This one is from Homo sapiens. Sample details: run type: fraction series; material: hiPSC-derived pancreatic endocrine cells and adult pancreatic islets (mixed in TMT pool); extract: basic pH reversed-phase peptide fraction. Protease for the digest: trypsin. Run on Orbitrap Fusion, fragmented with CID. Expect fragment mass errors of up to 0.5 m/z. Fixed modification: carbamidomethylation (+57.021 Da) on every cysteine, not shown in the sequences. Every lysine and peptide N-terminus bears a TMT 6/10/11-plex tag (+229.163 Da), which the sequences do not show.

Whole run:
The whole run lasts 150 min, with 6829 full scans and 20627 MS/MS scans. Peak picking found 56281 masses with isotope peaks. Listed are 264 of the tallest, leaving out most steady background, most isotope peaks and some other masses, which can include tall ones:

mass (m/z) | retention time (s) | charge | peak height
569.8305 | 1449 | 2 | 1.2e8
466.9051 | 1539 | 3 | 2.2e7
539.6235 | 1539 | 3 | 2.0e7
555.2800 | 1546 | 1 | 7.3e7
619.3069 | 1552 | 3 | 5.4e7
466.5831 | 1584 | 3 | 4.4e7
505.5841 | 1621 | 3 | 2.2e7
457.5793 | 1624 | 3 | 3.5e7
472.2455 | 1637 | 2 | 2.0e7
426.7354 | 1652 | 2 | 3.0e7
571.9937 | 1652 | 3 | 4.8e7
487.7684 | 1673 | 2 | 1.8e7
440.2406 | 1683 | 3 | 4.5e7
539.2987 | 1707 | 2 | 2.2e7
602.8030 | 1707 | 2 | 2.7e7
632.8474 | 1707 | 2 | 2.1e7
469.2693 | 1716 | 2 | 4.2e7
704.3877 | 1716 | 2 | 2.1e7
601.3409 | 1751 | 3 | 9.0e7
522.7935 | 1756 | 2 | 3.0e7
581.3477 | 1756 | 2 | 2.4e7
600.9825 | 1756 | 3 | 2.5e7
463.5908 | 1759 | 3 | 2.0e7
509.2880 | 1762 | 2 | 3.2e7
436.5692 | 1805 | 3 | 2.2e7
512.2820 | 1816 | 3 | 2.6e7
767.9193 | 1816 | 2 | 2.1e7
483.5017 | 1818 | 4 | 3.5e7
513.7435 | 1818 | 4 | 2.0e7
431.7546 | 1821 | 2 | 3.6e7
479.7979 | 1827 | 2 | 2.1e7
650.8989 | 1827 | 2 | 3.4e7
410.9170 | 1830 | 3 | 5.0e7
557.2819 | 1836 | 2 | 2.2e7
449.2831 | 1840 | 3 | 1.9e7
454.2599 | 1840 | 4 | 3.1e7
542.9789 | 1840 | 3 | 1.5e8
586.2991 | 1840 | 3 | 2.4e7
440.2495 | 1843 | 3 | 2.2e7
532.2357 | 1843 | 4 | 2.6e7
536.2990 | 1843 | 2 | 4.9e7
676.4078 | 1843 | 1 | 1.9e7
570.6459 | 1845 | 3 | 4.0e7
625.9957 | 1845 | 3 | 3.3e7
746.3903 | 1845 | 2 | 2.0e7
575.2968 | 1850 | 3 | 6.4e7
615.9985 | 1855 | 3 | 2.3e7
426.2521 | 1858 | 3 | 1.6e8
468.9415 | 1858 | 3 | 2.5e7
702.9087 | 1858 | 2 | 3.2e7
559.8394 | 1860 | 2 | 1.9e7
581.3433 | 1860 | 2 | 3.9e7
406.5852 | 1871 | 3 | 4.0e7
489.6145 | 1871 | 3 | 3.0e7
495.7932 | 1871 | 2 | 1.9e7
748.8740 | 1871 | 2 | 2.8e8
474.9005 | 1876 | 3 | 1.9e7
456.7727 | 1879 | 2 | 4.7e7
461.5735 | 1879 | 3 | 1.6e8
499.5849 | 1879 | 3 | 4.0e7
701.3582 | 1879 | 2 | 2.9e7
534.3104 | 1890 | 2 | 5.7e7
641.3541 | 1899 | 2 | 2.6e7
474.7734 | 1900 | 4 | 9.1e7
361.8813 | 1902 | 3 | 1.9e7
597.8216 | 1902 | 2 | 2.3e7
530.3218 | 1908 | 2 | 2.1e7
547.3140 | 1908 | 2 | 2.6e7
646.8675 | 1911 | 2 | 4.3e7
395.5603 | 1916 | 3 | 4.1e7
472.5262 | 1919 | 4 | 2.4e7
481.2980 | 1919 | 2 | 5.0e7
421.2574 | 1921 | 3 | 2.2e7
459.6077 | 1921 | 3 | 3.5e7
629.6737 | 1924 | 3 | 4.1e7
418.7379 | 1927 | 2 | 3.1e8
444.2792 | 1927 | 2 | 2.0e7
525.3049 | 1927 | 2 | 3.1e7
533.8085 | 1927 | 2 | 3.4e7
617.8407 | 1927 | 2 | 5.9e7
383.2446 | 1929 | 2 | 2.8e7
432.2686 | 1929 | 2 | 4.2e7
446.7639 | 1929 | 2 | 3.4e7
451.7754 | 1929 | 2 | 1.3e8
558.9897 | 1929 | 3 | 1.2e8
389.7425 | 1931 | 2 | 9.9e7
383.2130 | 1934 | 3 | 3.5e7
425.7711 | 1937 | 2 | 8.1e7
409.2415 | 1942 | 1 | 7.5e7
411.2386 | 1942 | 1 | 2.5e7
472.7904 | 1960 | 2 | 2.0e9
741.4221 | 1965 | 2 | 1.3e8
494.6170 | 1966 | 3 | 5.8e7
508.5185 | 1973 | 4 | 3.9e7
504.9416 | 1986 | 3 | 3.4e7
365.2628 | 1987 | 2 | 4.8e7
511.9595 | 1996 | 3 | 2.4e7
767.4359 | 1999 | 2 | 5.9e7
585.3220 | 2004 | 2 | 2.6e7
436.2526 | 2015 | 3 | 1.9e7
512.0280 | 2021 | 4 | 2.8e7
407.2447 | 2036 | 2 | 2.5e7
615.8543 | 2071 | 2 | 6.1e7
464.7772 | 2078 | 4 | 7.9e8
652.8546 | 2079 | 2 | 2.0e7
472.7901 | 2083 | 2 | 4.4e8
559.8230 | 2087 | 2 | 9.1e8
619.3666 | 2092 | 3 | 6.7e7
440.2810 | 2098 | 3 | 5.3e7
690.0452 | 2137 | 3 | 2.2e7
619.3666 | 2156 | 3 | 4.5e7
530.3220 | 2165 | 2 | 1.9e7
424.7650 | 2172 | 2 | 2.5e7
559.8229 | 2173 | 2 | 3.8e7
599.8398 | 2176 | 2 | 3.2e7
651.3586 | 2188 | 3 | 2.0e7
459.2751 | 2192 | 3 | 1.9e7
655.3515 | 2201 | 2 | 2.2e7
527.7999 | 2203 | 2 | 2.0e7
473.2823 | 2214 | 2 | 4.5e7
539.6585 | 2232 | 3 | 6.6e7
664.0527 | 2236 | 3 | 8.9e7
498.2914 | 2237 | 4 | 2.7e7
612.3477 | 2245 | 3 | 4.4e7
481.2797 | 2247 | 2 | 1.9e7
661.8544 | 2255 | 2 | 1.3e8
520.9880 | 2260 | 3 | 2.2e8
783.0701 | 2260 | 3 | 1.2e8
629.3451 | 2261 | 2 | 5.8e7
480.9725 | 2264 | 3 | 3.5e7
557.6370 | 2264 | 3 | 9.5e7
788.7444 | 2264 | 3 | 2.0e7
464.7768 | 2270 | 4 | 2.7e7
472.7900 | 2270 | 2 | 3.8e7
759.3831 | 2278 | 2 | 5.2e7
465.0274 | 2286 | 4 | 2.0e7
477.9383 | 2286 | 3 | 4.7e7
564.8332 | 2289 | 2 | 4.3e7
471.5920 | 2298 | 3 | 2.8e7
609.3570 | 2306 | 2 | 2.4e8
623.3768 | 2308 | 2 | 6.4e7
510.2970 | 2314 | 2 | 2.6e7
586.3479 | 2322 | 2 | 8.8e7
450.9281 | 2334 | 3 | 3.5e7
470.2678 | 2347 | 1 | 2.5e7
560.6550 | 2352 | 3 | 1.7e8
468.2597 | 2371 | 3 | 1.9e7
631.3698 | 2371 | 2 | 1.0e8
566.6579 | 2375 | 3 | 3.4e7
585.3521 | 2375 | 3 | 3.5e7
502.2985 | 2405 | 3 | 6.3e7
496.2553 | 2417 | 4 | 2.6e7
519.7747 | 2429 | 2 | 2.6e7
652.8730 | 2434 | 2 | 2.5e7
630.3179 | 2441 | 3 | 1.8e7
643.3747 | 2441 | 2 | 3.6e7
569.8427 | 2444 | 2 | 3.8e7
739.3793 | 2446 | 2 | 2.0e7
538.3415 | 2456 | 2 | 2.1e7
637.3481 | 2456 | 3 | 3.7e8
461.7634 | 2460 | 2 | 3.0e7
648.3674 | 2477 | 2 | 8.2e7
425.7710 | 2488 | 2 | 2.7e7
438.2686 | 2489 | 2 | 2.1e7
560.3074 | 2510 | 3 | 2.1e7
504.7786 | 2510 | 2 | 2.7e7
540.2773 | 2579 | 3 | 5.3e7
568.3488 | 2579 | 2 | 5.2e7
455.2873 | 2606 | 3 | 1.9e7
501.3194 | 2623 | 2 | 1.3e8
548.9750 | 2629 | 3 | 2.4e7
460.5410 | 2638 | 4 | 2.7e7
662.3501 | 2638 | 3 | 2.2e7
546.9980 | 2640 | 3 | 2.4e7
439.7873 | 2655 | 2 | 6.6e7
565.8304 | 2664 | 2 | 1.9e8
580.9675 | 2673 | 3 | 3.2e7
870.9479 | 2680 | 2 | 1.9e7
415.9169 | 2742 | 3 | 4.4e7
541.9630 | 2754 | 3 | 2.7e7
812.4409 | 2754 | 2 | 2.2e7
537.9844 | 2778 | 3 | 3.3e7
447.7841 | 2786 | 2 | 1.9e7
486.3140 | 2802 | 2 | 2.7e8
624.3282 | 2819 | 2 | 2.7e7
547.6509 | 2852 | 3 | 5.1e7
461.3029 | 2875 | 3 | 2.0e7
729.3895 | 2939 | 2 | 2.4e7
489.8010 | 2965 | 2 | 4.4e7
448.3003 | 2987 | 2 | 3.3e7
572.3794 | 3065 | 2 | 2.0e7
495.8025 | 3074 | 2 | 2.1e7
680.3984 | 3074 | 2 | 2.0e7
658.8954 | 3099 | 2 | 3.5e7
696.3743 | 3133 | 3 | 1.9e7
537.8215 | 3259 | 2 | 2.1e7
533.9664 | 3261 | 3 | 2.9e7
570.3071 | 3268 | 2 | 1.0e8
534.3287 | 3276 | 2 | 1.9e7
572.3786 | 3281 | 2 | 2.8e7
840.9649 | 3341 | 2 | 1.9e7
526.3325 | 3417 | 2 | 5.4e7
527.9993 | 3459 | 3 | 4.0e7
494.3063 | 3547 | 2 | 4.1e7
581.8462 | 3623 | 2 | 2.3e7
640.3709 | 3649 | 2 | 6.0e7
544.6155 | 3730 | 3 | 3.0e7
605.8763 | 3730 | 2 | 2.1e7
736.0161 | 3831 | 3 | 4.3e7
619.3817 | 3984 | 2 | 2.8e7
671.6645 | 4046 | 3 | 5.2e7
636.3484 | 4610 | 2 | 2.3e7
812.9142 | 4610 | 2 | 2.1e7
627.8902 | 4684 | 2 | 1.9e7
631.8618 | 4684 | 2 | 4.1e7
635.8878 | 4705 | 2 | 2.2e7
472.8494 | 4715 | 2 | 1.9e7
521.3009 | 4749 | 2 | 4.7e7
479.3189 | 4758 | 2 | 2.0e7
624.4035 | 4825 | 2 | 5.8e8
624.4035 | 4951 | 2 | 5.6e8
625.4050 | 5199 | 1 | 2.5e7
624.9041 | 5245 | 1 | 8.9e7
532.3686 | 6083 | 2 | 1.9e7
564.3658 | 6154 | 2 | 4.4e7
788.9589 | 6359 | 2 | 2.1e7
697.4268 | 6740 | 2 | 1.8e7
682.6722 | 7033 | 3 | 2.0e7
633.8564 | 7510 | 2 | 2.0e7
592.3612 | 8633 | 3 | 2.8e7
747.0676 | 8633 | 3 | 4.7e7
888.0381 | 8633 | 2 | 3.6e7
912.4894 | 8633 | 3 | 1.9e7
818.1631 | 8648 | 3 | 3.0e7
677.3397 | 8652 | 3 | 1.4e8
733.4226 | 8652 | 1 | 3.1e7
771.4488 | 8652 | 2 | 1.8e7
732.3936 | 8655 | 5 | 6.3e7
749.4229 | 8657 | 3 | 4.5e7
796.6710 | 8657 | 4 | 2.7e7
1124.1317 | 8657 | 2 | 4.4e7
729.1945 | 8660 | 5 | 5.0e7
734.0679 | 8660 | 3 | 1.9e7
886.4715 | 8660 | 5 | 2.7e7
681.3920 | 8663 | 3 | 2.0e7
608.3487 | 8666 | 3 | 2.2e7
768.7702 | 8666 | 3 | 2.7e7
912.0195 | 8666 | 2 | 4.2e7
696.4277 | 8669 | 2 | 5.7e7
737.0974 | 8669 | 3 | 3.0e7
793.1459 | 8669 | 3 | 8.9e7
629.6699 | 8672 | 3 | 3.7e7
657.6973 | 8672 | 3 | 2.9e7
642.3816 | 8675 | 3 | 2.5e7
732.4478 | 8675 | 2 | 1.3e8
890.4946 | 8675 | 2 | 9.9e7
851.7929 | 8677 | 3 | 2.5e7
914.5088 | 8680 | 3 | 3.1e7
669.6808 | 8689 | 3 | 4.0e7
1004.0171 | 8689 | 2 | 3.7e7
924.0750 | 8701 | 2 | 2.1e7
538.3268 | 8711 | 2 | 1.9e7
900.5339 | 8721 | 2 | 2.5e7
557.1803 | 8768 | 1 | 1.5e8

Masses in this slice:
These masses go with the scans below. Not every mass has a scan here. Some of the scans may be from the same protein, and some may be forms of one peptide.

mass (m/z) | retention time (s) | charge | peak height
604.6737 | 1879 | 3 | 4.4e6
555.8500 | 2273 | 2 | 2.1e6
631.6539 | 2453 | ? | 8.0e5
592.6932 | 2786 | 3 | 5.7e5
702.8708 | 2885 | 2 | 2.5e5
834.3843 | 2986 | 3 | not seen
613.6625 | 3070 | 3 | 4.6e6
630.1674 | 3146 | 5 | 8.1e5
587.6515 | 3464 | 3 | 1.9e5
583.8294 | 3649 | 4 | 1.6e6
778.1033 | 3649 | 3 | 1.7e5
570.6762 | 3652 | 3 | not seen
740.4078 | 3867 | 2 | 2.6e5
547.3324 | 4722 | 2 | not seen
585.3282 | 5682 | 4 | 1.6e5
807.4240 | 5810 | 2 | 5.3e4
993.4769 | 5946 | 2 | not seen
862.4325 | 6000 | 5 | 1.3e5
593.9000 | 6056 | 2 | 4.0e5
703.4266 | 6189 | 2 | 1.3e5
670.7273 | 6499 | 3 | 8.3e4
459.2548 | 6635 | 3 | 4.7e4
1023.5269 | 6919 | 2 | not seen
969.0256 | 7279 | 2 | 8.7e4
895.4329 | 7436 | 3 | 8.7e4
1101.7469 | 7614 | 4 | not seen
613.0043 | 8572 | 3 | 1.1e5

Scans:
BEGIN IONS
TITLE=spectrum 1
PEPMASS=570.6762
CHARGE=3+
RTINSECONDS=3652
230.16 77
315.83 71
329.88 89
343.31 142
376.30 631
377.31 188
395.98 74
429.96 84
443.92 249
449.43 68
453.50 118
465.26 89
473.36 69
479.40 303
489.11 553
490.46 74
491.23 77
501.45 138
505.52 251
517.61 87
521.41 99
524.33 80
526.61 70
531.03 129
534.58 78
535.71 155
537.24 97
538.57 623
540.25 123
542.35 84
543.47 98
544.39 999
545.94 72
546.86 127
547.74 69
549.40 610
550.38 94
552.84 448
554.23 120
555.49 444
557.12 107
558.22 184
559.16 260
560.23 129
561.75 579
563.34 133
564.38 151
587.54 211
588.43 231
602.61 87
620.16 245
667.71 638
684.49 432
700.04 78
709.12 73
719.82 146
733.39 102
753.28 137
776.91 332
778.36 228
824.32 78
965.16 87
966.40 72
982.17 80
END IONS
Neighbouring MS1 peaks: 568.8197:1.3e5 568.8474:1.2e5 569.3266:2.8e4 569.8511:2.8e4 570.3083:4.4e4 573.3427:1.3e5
Peak annotations: 684.49 (b9^2+), 479.40 (b5^2+), 443.92 (b4^2+), 620.16 (b8^2+), 587.54 (b1), 719.82 (b10^2+), 343.31 (y3), 753.28 (y7), 563.34 (b7^2+), 329.88 (b2^2+), 824.32 (y8)
Putative peptide: KAPMAPALEAPR (confidence 99%)

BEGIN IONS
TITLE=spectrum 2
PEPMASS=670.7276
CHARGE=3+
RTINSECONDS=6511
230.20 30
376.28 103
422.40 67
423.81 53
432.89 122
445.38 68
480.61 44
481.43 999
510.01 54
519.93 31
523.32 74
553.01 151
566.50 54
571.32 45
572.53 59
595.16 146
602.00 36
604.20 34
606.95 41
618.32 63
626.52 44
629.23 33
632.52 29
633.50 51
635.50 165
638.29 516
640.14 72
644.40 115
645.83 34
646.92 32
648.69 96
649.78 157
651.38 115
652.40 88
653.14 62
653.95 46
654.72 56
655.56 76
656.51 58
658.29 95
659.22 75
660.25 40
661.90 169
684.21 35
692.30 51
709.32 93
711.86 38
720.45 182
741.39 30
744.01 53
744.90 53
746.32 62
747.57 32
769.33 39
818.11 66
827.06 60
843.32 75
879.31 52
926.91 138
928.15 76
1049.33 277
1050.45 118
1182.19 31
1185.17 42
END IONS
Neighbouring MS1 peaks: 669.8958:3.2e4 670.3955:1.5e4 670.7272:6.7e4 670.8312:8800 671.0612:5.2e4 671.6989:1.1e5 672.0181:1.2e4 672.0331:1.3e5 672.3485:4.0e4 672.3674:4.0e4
Peak annotations: 481.43 (b4^2+), 595.16 (b7^2+), 651.38 (b8^2+), 376.28 (y1), 709.32 (y4), 652.40 (y3), 523.32 (y2), 818.11 (b11^2+), 566.50 (b6^2+), 423.81 (b3^2+)
Putative peptide: KVCN(+0.98)GIGIGEFK (confidence 98%)

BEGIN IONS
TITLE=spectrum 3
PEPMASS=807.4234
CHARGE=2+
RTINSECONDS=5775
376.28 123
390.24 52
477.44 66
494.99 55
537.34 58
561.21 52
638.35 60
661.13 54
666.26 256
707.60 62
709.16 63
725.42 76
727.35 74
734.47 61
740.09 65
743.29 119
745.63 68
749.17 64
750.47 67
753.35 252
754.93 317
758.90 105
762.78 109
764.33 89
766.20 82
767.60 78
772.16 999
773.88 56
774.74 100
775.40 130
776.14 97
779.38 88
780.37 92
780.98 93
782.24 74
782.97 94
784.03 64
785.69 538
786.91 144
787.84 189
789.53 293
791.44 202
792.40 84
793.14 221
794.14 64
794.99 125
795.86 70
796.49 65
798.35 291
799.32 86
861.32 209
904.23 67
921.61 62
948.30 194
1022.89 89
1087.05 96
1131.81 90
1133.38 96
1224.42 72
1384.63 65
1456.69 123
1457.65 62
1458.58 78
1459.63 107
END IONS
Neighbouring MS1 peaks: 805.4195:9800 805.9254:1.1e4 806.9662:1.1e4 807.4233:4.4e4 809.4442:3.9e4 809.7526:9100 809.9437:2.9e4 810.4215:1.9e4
Peak annotations: 798.35 (parent-H2O^2+), 666.26 (b3), 753.35 (b4), 861.32 (y5), 948.30 (y6), 376.28 (y1), 764.33 (y4), 1224.42 (y8), 477.44 (y2), 638.35 (a3), 537.34 (b2), 561.21 (y3-NH3), 390.24 (b1)
Putative peptide: CFESPWTTK (confidence 99%)

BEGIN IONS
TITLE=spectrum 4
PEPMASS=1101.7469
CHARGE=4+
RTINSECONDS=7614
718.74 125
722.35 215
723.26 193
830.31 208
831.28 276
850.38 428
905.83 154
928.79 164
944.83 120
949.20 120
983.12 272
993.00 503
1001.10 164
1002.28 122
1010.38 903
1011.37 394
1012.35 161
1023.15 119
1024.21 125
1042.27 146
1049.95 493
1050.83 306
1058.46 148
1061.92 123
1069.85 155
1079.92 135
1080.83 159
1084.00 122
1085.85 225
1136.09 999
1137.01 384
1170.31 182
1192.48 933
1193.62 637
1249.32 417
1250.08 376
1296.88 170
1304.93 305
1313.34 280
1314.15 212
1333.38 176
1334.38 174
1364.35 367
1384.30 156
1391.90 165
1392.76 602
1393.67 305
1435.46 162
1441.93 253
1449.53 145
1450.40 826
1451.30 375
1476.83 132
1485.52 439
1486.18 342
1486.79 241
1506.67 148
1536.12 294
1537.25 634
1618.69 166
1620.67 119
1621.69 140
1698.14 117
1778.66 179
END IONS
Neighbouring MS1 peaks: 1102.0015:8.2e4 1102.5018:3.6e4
Peak annotations: 1136.09 (y22^2+), 1192.48 (y23^2+), 1010.38 (b7), 1049.95 (y20^2+), 1485.52 (y29^2+), 850.38 (b6), 1249.32 (y24^2+), 1011.37 (b7 M+1), 1536.12 (y30^2+), 1313.34 (y25^2+), 1085.85 (y21^2+), 722.35 (b5), 830.31 (y7), 1170.31 (b8), 1778.66 (b14), 1333.38 (b9), 1334.38 (b9 M+1), 928.79 (y27^3+), 1449.53 (y28^2+), 1621.69 (b12 M+1), 949.20 (y18^2+), 1620.67 (b12)
Putative peptide: YGSGQQCCYTADGTQLLTADSSGGSTPDRGHDWGAPPFR at M+1 (confidence 65%) / YGSGQQCCYTADGTQ(+0.98)LLTADSSGGSTPDRGHDWGAPPFR (confidence 20%)

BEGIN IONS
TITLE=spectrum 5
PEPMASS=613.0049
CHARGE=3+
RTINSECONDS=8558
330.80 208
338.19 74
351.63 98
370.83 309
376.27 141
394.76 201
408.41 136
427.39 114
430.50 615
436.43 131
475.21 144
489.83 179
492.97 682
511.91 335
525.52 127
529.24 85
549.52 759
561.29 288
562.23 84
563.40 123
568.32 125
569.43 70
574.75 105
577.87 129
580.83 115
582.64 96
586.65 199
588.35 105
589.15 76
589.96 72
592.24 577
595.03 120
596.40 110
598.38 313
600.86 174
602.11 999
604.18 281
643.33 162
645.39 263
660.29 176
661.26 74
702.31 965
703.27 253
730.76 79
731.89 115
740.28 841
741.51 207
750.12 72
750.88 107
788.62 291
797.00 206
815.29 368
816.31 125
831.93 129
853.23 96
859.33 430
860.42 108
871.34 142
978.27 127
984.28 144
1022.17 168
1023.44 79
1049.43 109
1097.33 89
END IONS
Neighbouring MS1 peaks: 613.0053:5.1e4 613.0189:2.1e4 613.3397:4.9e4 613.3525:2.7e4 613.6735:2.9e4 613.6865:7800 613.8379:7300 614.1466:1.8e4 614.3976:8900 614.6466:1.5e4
Peak annotations: 702.31 (y6), 492.97 (y13^3+), 859.33 (b6), 815.29 (y7), 511.91 (b7^2+), 561.29 (b3), 645.39 (y5), 703.27 (y6 M+1), 489.83 (y8^2+), 660.29 (b4), 475.21 (y3), 408.41 (y7^2+), 831.93 (b13^2+), 525.52 (y9^2+), 978.27 (y8), 568.32 (b8^2+), 816.31 (y7 M+1), 1049.43 (y9), 860.42 (b6 M+1), 588.35 (y4), 562.23 (b3 M+1), 338.19 (y2), 661.26 (b4 M+1)
Putative peptide: MTVVQAYIGGIHYR (confidence 99%)

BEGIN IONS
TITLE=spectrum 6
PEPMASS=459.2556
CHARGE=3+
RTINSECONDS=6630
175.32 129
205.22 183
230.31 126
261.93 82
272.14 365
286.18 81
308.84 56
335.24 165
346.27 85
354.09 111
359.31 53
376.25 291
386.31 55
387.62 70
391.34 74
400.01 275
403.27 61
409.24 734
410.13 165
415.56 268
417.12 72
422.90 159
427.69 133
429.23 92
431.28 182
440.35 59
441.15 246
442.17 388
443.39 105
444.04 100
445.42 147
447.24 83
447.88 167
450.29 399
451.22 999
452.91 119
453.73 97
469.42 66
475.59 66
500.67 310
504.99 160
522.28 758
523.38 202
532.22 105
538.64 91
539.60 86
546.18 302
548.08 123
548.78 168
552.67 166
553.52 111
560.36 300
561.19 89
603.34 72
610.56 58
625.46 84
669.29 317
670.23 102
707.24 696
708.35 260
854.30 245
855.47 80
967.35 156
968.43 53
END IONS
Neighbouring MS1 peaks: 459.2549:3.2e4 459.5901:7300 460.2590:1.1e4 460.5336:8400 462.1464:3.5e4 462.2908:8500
Peak annotations: 522.28 (y4), 409.24 (y3), 707.24 (b4), 272.14 (y2), 669.29 (y5), 560.36 (b3), 708.35 (b4 M+1), 854.30 (b5), 523.38 (y4 M+1), 205.22 (y3^2+), 552.67 (b7^2+), 410.13 (y3 M+1), 335.24 (y5^2+), 967.35 (b6), 427.69 (b5^2+), 354.09 (b4^2+), 532.22 (a3), 670.23 (y5 M+1), 561.19 (b3 M+1), 261.93 (y4^2+), 855.47 (b5 M+1), 968.43 (b6 M+1)
Putative peptide: IGCFFLHPR (confidence 99%)

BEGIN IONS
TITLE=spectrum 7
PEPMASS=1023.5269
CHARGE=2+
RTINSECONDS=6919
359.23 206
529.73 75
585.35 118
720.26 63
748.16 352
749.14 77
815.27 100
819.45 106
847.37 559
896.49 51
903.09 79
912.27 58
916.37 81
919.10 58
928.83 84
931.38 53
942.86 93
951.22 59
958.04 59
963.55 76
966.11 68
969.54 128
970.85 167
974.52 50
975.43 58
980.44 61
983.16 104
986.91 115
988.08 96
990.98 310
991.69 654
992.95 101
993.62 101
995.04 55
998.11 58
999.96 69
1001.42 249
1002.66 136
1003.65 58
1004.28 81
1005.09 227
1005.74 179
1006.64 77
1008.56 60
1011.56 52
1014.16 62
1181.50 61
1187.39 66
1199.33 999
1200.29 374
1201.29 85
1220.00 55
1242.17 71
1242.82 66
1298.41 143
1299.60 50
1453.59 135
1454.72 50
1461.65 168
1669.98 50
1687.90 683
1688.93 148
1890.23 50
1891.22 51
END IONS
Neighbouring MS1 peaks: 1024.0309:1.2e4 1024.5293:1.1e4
Peak annotations: 1199.33 (y12), 1687.90 (y16), 847.37 (b5), 1200.29 (y12 M+1), 748.16 (b4), 359.23 (b1), 1461.65 (y14), 1688.93 (y16 M+1), 1298.41 (y13), 585.35 (b3), 819.45 (a5), 815.27 (y9), 916.37 (y10), 749.14 (b4 M+1), 720.26 (a4), 1181.50 (y12-H2O), 1299.60 (y13 M+1)
Putative peptide: EPEYVPWTATSGPGGIR (confidence 90%)

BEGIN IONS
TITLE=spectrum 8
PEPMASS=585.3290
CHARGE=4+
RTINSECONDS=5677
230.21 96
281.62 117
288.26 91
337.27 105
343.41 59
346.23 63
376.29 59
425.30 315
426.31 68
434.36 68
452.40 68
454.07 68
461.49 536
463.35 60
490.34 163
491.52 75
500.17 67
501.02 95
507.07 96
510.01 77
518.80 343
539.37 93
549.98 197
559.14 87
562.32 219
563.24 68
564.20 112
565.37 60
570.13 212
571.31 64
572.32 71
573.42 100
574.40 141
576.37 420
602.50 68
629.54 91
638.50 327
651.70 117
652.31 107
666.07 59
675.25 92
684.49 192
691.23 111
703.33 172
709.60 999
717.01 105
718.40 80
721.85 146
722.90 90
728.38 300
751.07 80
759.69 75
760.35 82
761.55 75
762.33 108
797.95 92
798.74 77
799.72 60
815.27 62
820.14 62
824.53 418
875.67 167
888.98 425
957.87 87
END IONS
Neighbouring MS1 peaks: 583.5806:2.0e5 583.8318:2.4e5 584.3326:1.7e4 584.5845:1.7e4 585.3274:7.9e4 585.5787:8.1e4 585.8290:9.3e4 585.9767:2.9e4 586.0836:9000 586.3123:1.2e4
Peak annotations: 709.60 (b9^2+), 461.49 (y7^2+), 888.98 (b12^2+), 824.53 (b11^2+), 518.80 (y8^2+), 425.30 (y3), 562.32 (y4), 703.33 (b5), 875.67 (y13^2+), 490.34 (b2), 574.40 (y9-H2O^2+), 281.62 (y4^2+), 691.23 (y5), 762.33 (y10^2+), 288.26 (y2), 957.87 (b13^2+), 751.07 (b10-H2O^2+), 426.31 (y3 M+1), 563.24 (y4 M+1)
Putative peptide: LFVGGIKEDTEEHHLR (confidence 60%) / IFVGGIKEDTEEHHLR (confidence 40%)

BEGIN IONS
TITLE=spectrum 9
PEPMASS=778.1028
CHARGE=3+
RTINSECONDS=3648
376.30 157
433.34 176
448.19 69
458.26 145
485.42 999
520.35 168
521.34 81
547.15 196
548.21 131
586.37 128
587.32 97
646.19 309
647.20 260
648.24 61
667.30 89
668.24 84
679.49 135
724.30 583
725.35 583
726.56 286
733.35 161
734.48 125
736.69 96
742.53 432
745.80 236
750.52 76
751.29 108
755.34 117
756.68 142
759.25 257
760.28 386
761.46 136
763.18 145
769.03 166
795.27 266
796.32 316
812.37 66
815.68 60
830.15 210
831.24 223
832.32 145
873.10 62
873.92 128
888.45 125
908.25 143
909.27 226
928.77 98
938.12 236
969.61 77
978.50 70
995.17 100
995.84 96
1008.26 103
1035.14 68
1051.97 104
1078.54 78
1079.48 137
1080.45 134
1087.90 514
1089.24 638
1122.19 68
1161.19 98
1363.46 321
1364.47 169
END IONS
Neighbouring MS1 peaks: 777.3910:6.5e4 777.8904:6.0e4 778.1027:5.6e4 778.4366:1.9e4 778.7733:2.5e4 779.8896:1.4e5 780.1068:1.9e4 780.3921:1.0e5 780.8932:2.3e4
Peak annotations: 485.42 (y4^2+), 1363.46 (b11), 938.12 (y13^2+), 830.15 (y11^2+), 1364.47 (b11 M+1), 733.35 (y2 or a5), 376.30 (y1), 458.26 (b2), 679.49 (y8^2+), 586.37 (y6^2+), 873.92 (y12^2+), 751.29 (b12^2+), 995.84 (y14^2+), 969.61 (y4), 815.68 (y3-NH3)
Putative peptide: IDESSLTGESDHVKK (confidence 99%)

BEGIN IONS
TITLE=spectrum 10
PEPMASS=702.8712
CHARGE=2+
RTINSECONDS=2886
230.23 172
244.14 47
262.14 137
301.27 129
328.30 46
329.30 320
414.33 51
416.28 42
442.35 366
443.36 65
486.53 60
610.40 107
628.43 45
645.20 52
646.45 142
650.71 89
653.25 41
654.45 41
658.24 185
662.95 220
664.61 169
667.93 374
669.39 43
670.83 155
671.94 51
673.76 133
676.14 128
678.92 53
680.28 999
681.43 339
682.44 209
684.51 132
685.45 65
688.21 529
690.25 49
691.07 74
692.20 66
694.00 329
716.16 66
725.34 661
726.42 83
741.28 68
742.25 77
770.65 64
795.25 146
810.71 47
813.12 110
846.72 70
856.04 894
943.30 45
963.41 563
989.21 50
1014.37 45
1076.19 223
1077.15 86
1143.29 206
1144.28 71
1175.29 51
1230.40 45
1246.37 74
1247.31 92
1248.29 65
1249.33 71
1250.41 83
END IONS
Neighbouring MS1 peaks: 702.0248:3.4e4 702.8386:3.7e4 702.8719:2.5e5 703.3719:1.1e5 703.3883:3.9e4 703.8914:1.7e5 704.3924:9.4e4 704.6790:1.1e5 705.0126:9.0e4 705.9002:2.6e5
Peak annotations: 680.28 (y6), 725.34 (b5), 963.41 (y9), 442.35 (b2), 681.43 (y6 M+1), 694.00 (parent-H2O^2+), 329.30 (b1), 1076.19 (y10), 795.25 (y7), 262.14 (y2), 301.27 (a1), 610.40 (b4), 1077.15 (y10 M+1), 726.42 (b5 M+1), 443.36 (b2 M+1), 414.33 (a2), 244.14 (y2-H2O), 943.30 (b7), 1014.37 (b8)
Putative peptide: VLPAN(+0.98)SMAESR (confidence 99%)

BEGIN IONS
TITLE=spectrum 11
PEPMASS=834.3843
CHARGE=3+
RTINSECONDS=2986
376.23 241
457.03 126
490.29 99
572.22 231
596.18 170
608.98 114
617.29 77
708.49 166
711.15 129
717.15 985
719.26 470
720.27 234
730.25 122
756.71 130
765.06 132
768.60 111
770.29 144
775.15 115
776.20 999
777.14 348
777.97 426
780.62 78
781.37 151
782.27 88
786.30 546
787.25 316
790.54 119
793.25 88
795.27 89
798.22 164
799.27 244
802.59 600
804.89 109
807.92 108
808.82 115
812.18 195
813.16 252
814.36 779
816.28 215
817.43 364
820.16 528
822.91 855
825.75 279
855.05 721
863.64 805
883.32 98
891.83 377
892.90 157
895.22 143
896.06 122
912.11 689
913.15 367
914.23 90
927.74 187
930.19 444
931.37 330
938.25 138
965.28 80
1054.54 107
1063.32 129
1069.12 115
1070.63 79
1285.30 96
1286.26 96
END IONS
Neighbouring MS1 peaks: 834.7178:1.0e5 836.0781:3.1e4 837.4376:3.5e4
Peak annotations: 776.20 (b7), 717.15 (b14^2+), 863.64 (y18^2+), 855.05 (y9), 912.11 (y10), 786.30 (y16^2+), 719.26 (b6), 930.19 (b9), 891.83 (y19^2+), 913.15 (y10 M+1), 777.14 (b7 M+1), 931.37 (b9 M+1), 376.23 (y4), 720.27 (b6 M+1), 572.22 (b5), 596.18 (y6), 798.22 (y8), 895.22 (y10-NH3), 711.15 (y7), 1063.32 (b21^2+), 1054.54 (b21-H2O^2+), 1286.26 (b13), 795.27 (b15^2+), 965.28 (y20^2+)
Putative peptide: GGGGNFGPGPGSN(+0.98)FRGGSDGYGSGR (confidence 70%) / GGGGNFGPGPGSNFR(+0.98)GGSDGYGSGR (confidence 10%)

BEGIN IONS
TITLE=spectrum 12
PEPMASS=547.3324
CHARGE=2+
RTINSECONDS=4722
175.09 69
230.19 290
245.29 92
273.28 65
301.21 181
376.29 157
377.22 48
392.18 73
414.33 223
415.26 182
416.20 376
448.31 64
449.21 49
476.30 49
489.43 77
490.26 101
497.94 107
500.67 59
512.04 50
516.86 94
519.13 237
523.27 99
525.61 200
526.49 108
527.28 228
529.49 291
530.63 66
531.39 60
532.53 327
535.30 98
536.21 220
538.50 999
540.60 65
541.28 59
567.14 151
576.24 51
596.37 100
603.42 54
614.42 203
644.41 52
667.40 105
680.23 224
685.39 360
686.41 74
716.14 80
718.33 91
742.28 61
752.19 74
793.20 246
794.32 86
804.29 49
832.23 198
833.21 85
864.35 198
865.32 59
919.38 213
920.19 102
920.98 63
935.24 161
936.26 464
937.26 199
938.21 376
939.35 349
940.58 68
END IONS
Peak annotations: 538.50 (parent-H2O^2+), 685.39 (b5), 793.20 (y7), 527.28 (b3), 680.23 (y6), 414.33 (b2), 919.38 (b7), 614.42 (b4), 832.23 (b6), 301.21 (b1), 567.14 (y5), 667.40 (b5-H2O), 920.19 (b7 M+1), 596.37 (b4-H2O), 794.32 (y7 M+1), 833.21 (b6 M+1), 686.41 (b5 M+1), 392.18 (y3-NH3), 175.09 (y1), 273.28 (a1)
Putative peptide: ALISAFSR (confidence 99%)

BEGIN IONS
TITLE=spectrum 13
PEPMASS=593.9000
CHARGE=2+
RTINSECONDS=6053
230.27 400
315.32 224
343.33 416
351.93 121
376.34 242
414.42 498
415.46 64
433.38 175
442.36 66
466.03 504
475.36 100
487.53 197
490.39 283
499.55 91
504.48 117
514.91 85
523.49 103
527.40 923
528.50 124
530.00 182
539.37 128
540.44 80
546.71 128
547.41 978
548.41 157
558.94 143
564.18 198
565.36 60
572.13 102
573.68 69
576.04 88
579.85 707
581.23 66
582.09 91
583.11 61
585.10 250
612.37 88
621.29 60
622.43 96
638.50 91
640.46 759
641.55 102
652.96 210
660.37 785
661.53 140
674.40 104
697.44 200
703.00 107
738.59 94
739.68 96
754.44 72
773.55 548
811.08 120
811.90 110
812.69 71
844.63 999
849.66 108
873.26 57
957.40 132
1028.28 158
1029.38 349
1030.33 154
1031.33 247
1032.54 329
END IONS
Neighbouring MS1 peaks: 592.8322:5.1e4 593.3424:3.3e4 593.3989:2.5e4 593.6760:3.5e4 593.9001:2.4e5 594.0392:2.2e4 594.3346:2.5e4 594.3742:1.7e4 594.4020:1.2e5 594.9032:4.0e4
Peak annotations: 844.63 (y7), 547.41 (y4), 527.40 (b3), 660.37 (y5), 640.46 (b4), 773.55 (y6), 414.42 (b2), 343.33 (b1), 490.39 (y3), 585.10 (parent-H2O^2+), 376.34 (y1), 315.32 (a1), 697.44 (b5), 433.38 (y2), 548.41 (y4 M+1), 661.53 (y5 M+1), 528.50 (b3 M+1), 641.55 (b4 M+1), 622.43 (b4-H2O), 754.44 (b6), 415.46 (b2 M+1)
Putative peptide: IALLGGGK (confidence 99%)

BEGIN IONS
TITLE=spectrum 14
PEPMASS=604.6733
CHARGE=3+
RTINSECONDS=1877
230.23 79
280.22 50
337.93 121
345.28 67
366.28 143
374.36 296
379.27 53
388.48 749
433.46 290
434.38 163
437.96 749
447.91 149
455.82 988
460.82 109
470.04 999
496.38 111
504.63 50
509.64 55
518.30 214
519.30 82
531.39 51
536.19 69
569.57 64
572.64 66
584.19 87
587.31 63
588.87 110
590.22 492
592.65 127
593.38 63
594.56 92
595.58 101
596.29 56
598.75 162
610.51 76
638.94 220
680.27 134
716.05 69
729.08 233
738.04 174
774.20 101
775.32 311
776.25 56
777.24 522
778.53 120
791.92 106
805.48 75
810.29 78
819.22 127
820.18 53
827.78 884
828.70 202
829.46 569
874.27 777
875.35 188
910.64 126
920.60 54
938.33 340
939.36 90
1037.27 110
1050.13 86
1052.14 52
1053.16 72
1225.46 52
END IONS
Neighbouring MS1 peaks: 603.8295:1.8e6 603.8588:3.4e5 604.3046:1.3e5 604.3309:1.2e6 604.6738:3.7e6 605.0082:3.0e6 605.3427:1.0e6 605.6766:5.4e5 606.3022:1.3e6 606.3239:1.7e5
Peak annotations: 470.04 (b4^2+), 874.27 (y8), 437.96 (y8^2+), 777.24 (y7), 938.33 (b4), 775.32 (b3), 638.94 (b8^2+), 518.30 (b5^2+), 875.35 (y8 M+1), 738.04 (b10^2+), 598.75 (parent-H2O^3+), 680.27 (y6), 819.22 (b11^2+), 337.93 (y2 or b2^2+), 1037.27 (y9), 939.36 (b4 M+1), 810.29 (b11-H2O^2+), 610.51 (b7^2+), 536.19 (y4), 569.57 (y10^2+), 587.31 (b1), 776.25 (b3 M+1), 1225.46 (y11)
Putative peptide: KSTYPPSGPTYR (confidence 99%)

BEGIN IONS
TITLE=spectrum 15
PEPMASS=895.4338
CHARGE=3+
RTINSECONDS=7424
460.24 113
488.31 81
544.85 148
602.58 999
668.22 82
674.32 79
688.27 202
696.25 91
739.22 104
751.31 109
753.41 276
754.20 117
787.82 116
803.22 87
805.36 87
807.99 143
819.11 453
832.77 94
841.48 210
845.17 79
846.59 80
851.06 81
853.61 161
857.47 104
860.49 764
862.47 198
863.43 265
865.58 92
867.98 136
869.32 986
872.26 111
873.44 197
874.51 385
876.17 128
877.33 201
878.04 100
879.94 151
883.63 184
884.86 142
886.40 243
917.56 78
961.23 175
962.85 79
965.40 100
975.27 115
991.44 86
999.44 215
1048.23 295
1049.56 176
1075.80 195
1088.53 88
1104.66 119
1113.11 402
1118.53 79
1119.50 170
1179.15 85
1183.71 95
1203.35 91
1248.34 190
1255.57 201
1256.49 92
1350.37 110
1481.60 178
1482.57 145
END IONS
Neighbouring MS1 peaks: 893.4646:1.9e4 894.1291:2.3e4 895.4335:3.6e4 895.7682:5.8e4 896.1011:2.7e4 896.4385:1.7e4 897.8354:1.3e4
Peak annotations: 602.58 (b9^2+), 819.11 (b13^2+), 1113.11 (b19^2+), 1048.23 (y10), 753.41 (b12^2+), 999.44 (y19^2+ or b17^2+), 688.27 (y6 or b4), 1255.57 (b22^2+), 862.47 (b14^2+ or b6), 1481.60 (y14), 961.23 (y9), 544.85 (b8^2+), 1482.57 (y14 M+1), 975.27 (b7), 460.24 (y4), 872.26 (y8-H2O), 1350.37 (y13), 696.25 (b11^2+), 1088.53 (b8), 803.22 (y7), 488.31 (b7^2+), 845.17 (b6-NH3)
Putative peptide: RSQSSSLLDMGNMSASDLDVADR (confidence 99%)

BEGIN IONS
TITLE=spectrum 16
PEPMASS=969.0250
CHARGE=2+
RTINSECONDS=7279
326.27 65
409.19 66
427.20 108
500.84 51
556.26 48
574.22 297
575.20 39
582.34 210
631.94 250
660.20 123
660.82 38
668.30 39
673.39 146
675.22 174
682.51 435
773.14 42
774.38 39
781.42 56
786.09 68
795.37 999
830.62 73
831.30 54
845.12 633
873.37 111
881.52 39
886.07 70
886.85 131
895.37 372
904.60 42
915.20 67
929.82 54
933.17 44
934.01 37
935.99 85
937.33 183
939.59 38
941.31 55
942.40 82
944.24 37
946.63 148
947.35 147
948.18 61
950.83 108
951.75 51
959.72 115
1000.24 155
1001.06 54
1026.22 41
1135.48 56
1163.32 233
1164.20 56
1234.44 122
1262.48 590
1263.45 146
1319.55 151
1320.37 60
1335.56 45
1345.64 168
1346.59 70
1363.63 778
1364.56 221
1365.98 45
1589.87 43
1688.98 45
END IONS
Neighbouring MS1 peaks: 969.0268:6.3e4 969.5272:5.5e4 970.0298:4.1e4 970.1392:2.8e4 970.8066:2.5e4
Peak annotations: 795.37 (b12^2+), 1363.63 (b10), 845.12 (b13^2+), 1262.48 (b9), 682.51 (b10^2+), 895.37 (b14^2+), 574.22 (y5), 631.94 (b9^2+), 1163.32 (b8), 1364.56 (b10 M+1), 582.34 (b8^2+), 937.33 (y8), 675.22 (y6), 1345.64 (b10-H2O), 1000.24 (b7), 1263.45 (b9 M+1), 673.39 (b4), 959.72 (parent-H2O^2+), 1164.20 (b8 M+1), 1135.48 (a8), 1001.06 (b7 M+1), 556.26 (y5-H2O), 1688.98 (b13), 1589.87 (b12), 575.20 (y5 M+1)
Putative peptide: GRETLTLYVTPEVTE (confidence 99%)

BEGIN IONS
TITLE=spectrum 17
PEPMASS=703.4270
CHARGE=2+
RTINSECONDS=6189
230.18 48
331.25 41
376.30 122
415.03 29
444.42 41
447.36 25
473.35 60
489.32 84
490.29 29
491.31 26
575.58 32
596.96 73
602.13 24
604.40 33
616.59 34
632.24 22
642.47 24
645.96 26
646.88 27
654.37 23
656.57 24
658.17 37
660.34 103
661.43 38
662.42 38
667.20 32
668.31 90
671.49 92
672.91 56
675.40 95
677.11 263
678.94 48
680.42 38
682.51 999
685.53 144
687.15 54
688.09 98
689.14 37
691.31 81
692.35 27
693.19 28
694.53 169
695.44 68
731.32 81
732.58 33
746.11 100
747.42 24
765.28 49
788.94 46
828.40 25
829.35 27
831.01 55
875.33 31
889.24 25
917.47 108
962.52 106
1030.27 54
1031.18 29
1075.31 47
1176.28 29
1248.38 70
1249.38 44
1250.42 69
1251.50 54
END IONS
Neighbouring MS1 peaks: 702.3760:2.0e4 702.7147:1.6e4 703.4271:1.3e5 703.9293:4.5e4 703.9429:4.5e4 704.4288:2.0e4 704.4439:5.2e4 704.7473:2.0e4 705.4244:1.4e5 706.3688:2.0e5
Peak annotations: 694.53 (parent-H2O^2+), 376.30 (y1), 917.47 (b6), 962.52 (y6), 660.34 (b4), 675.40 (y3), 489.32 (y2), 731.32 (b5), 331.25 (b1), 661.43 (b4 M+1), 490.29 (y2 M+1)
Putative peptide: TISEAWIK (confidence 99%)

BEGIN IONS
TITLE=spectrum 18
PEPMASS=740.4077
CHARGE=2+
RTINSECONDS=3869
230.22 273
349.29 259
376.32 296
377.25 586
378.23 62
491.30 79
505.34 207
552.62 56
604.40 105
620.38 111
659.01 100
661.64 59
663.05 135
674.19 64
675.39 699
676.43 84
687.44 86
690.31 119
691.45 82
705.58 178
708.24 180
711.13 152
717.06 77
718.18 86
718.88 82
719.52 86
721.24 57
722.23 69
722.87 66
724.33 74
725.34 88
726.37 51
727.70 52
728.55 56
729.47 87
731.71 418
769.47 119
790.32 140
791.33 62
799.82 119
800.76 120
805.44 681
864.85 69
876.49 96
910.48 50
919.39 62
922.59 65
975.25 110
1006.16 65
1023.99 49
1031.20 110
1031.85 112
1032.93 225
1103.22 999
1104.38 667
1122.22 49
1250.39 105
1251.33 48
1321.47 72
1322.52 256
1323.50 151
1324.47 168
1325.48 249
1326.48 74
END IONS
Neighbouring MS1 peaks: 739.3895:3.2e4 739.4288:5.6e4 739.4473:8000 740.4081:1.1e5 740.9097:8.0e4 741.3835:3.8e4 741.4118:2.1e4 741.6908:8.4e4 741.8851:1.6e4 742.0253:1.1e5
Peak annotations: 1103.22 (y8), 675.39 (y4), 805.44 (b5), 1104.38 (y8 M+1), 377.25 (b1), 731.71 (parent-H2O^2+), 376.32 (y1), 349.29 (a1), 505.34 (y2), 790.32 (y5), 690.31 (b4), 975.25 (b7), 604.40 (y3), 876.49 (b6), 676.43 (y4 M+1), 791.33 (y5 M+1), 919.39 (y6), 378.23 (b1 M+1)
Putative peptide: FPSEDAVEK (confidence 99%)

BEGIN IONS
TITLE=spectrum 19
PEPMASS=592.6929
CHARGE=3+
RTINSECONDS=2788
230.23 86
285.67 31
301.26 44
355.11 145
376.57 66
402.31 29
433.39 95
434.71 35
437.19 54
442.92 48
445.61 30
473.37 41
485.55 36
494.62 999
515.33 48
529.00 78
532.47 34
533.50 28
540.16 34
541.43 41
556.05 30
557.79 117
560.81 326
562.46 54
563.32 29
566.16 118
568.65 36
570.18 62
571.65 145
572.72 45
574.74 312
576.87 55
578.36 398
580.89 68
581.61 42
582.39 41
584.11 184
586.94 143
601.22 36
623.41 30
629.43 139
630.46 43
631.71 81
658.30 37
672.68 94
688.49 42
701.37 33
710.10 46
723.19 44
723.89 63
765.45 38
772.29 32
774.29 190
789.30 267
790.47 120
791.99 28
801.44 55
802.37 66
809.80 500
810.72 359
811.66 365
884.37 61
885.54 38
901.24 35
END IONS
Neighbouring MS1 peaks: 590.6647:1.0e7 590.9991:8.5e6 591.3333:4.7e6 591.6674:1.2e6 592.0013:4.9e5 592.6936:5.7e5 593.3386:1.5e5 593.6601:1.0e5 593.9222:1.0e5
Peak annotations: 494.62 (b5^2+), 574.74 (b6^2+), 789.30 (y5), 586.94 (parent-H2O^3+), 629.43 (y4), 790.47 (y5 M+1), 433.39 (y2), 672.68 (b8^2+), 631.71 (y7^2+), 630.46 (y4 M+1), 532.47 (y3), 402.31 (b2)
Putative peptide: TAIKDCPVGK (confidence 99%)

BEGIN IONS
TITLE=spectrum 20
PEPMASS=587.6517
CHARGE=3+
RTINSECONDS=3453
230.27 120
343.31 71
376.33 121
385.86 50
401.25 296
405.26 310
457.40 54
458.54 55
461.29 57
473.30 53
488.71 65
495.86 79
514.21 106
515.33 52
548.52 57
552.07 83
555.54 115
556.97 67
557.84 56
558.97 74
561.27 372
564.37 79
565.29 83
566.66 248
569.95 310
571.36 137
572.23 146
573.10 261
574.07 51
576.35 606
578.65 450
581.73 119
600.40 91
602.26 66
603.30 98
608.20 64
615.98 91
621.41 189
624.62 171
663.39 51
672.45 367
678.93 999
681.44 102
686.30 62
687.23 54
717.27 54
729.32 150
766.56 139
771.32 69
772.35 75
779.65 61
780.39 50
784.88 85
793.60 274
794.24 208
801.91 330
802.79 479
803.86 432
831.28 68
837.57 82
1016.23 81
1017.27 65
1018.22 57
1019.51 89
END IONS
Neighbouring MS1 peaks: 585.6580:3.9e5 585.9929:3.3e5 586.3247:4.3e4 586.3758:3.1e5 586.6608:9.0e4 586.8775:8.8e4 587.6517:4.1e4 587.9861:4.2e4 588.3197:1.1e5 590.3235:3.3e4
Peak annotations: 678.93 (b7^2+), 405.26 (y3), 794.24 (b9^2+), 621.41 (b6^2+), 729.32 (b8^2+), 581.73 (parent-H2O^3+), 784.88 (b9-H2O^2+), 495.86 (y6^2+), 771.32 (b4), 608.20 (b3), 686.30 (y9^2+), 461.29 (b2)
Putative peptide: CAFYLKDTER (confidence 99%)

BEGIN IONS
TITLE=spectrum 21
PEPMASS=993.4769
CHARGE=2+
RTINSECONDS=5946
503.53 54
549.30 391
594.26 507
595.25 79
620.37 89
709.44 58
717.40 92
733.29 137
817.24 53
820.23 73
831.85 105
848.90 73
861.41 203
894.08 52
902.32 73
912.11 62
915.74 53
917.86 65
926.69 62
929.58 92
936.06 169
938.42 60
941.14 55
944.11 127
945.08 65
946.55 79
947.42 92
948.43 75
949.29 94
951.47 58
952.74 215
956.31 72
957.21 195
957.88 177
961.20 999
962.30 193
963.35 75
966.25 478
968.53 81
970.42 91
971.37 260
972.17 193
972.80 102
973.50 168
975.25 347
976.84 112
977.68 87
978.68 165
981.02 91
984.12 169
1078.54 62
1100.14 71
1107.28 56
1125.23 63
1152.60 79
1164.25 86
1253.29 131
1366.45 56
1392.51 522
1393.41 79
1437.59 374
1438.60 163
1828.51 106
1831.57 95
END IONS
Peak annotations: 1392.51 (b11), 594.26 (y6), 549.30 (b3), 1437.59 (y14), 861.41 (b6), 973.50 (b7-NH3), 1438.60 (y14 M+1), 733.29 (b5), 1253.29 (y12), 620.37 (b4), 1393.41 (b11 M+1), 595.25 (y6 M+1), 1125.23 (y11), 709.44 (y7), 1107.28 (y11-H2O), 1366.45 (y13)
Putative peptide: GFDALQESSLDSGMSGR (confidence 90%)

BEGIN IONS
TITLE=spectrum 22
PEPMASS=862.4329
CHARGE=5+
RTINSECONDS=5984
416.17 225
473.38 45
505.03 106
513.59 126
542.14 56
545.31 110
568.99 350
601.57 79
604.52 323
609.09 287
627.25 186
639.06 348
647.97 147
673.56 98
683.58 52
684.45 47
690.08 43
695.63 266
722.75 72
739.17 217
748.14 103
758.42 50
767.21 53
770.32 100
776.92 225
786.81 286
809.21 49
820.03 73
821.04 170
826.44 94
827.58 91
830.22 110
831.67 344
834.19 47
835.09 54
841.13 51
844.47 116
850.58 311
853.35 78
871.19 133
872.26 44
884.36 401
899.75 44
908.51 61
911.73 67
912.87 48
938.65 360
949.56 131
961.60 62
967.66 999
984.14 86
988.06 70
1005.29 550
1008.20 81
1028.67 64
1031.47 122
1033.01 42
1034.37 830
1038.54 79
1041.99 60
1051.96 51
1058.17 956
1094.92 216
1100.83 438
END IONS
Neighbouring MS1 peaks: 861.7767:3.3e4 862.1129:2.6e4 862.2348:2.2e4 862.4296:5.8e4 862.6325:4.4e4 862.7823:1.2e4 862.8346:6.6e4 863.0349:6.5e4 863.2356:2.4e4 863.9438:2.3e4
Peak annotations: 967.66 (y25^3+), 1058.17 (y28^3+), 1034.37 (y27^3+), 1005.29 (y17^2+ or y26^3+), 1100.83 (y29^3+), 884.36 (y23^3+), 938.65 (y24^3+), 568.99 (b7^2+), 831.67 (y21^3+), 604.52 (b8^2+), 850.58 (y22^3+), 609.09 (y10^2+), 647.97 (b9^2+), 1031.47 (b25^3+), 545.31 (b2), 505.03 (b6^2+), 748.14 (b11^2+), 770.32 (b4), 673.56 (y11^2+), 853.35 (b5-H2O)
Putative peptide: EWPQTHQASISYTGPTERPPNEPEETPVQRPSLYR at M+1 (confidence 95%)

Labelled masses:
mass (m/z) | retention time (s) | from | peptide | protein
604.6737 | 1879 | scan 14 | KSTYPPSGPTYR | ASAH1
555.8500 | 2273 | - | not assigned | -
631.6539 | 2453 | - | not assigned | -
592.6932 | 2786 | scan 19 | TAIKDCPVGK | SMG8
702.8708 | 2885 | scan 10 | VLPAN(+0.98)SMAESR | ATP2B4
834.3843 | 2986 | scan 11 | GGGGNFGPGPGSN(+0.98)FRGGSDGYGSGR (uncertain) | HNRNPA2B1, if the peptide is right
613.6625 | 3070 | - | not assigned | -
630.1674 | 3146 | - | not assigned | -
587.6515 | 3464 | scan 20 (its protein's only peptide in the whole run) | CAFYLKDTER | RBPJ (rests on one peptide)
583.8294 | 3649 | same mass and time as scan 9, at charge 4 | IDESSLTGESDHVKK | ATP2B4 (or a close relative)
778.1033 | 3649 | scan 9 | IDESSLTGESDHVKK | ATP2B4 (or a close relative)
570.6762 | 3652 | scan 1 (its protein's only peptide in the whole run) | KAPMAPALEAPR | ACAP3 (rests on one peptide)
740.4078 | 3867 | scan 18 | FPSEDAVEK | ZNF451
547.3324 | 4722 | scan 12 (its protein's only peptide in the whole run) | ALISAFSR | TESK2 (or a close relative) (rests on one peptide)
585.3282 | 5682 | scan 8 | LFVGGIKEDTEEHHLR (I or L uncertain) | HNRNPA2B1 (or a close relative)
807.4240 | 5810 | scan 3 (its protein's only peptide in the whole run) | CFESPWTTK | LRRC8D (rests on one peptide)
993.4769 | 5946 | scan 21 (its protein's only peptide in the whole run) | GFDALQESSLDSGMSGR | EP400 (rests on one peptide)
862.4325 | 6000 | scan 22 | EWPQTHQASISYTGPTERPPNEPEETPVQRPSLYR at M+1 | AGK
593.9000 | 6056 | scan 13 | IALLGGGK | GTF2H4
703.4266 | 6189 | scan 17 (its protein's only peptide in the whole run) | TISEAWIK | FANCD2 (rests on one peptide)
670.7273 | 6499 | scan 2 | KVCN(+0.98)GIGIGEFK | EGFR
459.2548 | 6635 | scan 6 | IGCFFLHPR | ZNF451
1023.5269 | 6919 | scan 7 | EPEYVPWTATSGPGGIR | NUP133
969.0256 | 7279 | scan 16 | GRETLTLYVTPEVTE | HTRA2
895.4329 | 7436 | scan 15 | RSQSSSLLDMGNMSASDLDVADR | EXOC1
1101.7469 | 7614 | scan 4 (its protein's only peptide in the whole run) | YGSGQQCCYTADGTQLLTADSSGGSTPDRGHDWGAPPFR at M+1 (uncertain) | SUSD2 (rests on one peptide)
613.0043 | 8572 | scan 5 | MTVVQAYIGGIHYR | ATP2B4

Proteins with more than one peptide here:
- Scans 5, 9 and 10: 3 peptides of Plasma membrane calcium-transporting ATPase 4 (ATP2B4, P23634). These scans cover residues 8-18, 234-248 and 475-488 of its 1241 residues. 1 of the peptides could also come from a close relative.
- Scans 6 and 18: 2 peptides of E3 SUMO-protein ligase ZNF451 (ZNF451, Q9Y4E5). These scans cover residues 480-488 and 938-946 of its 1061 residues.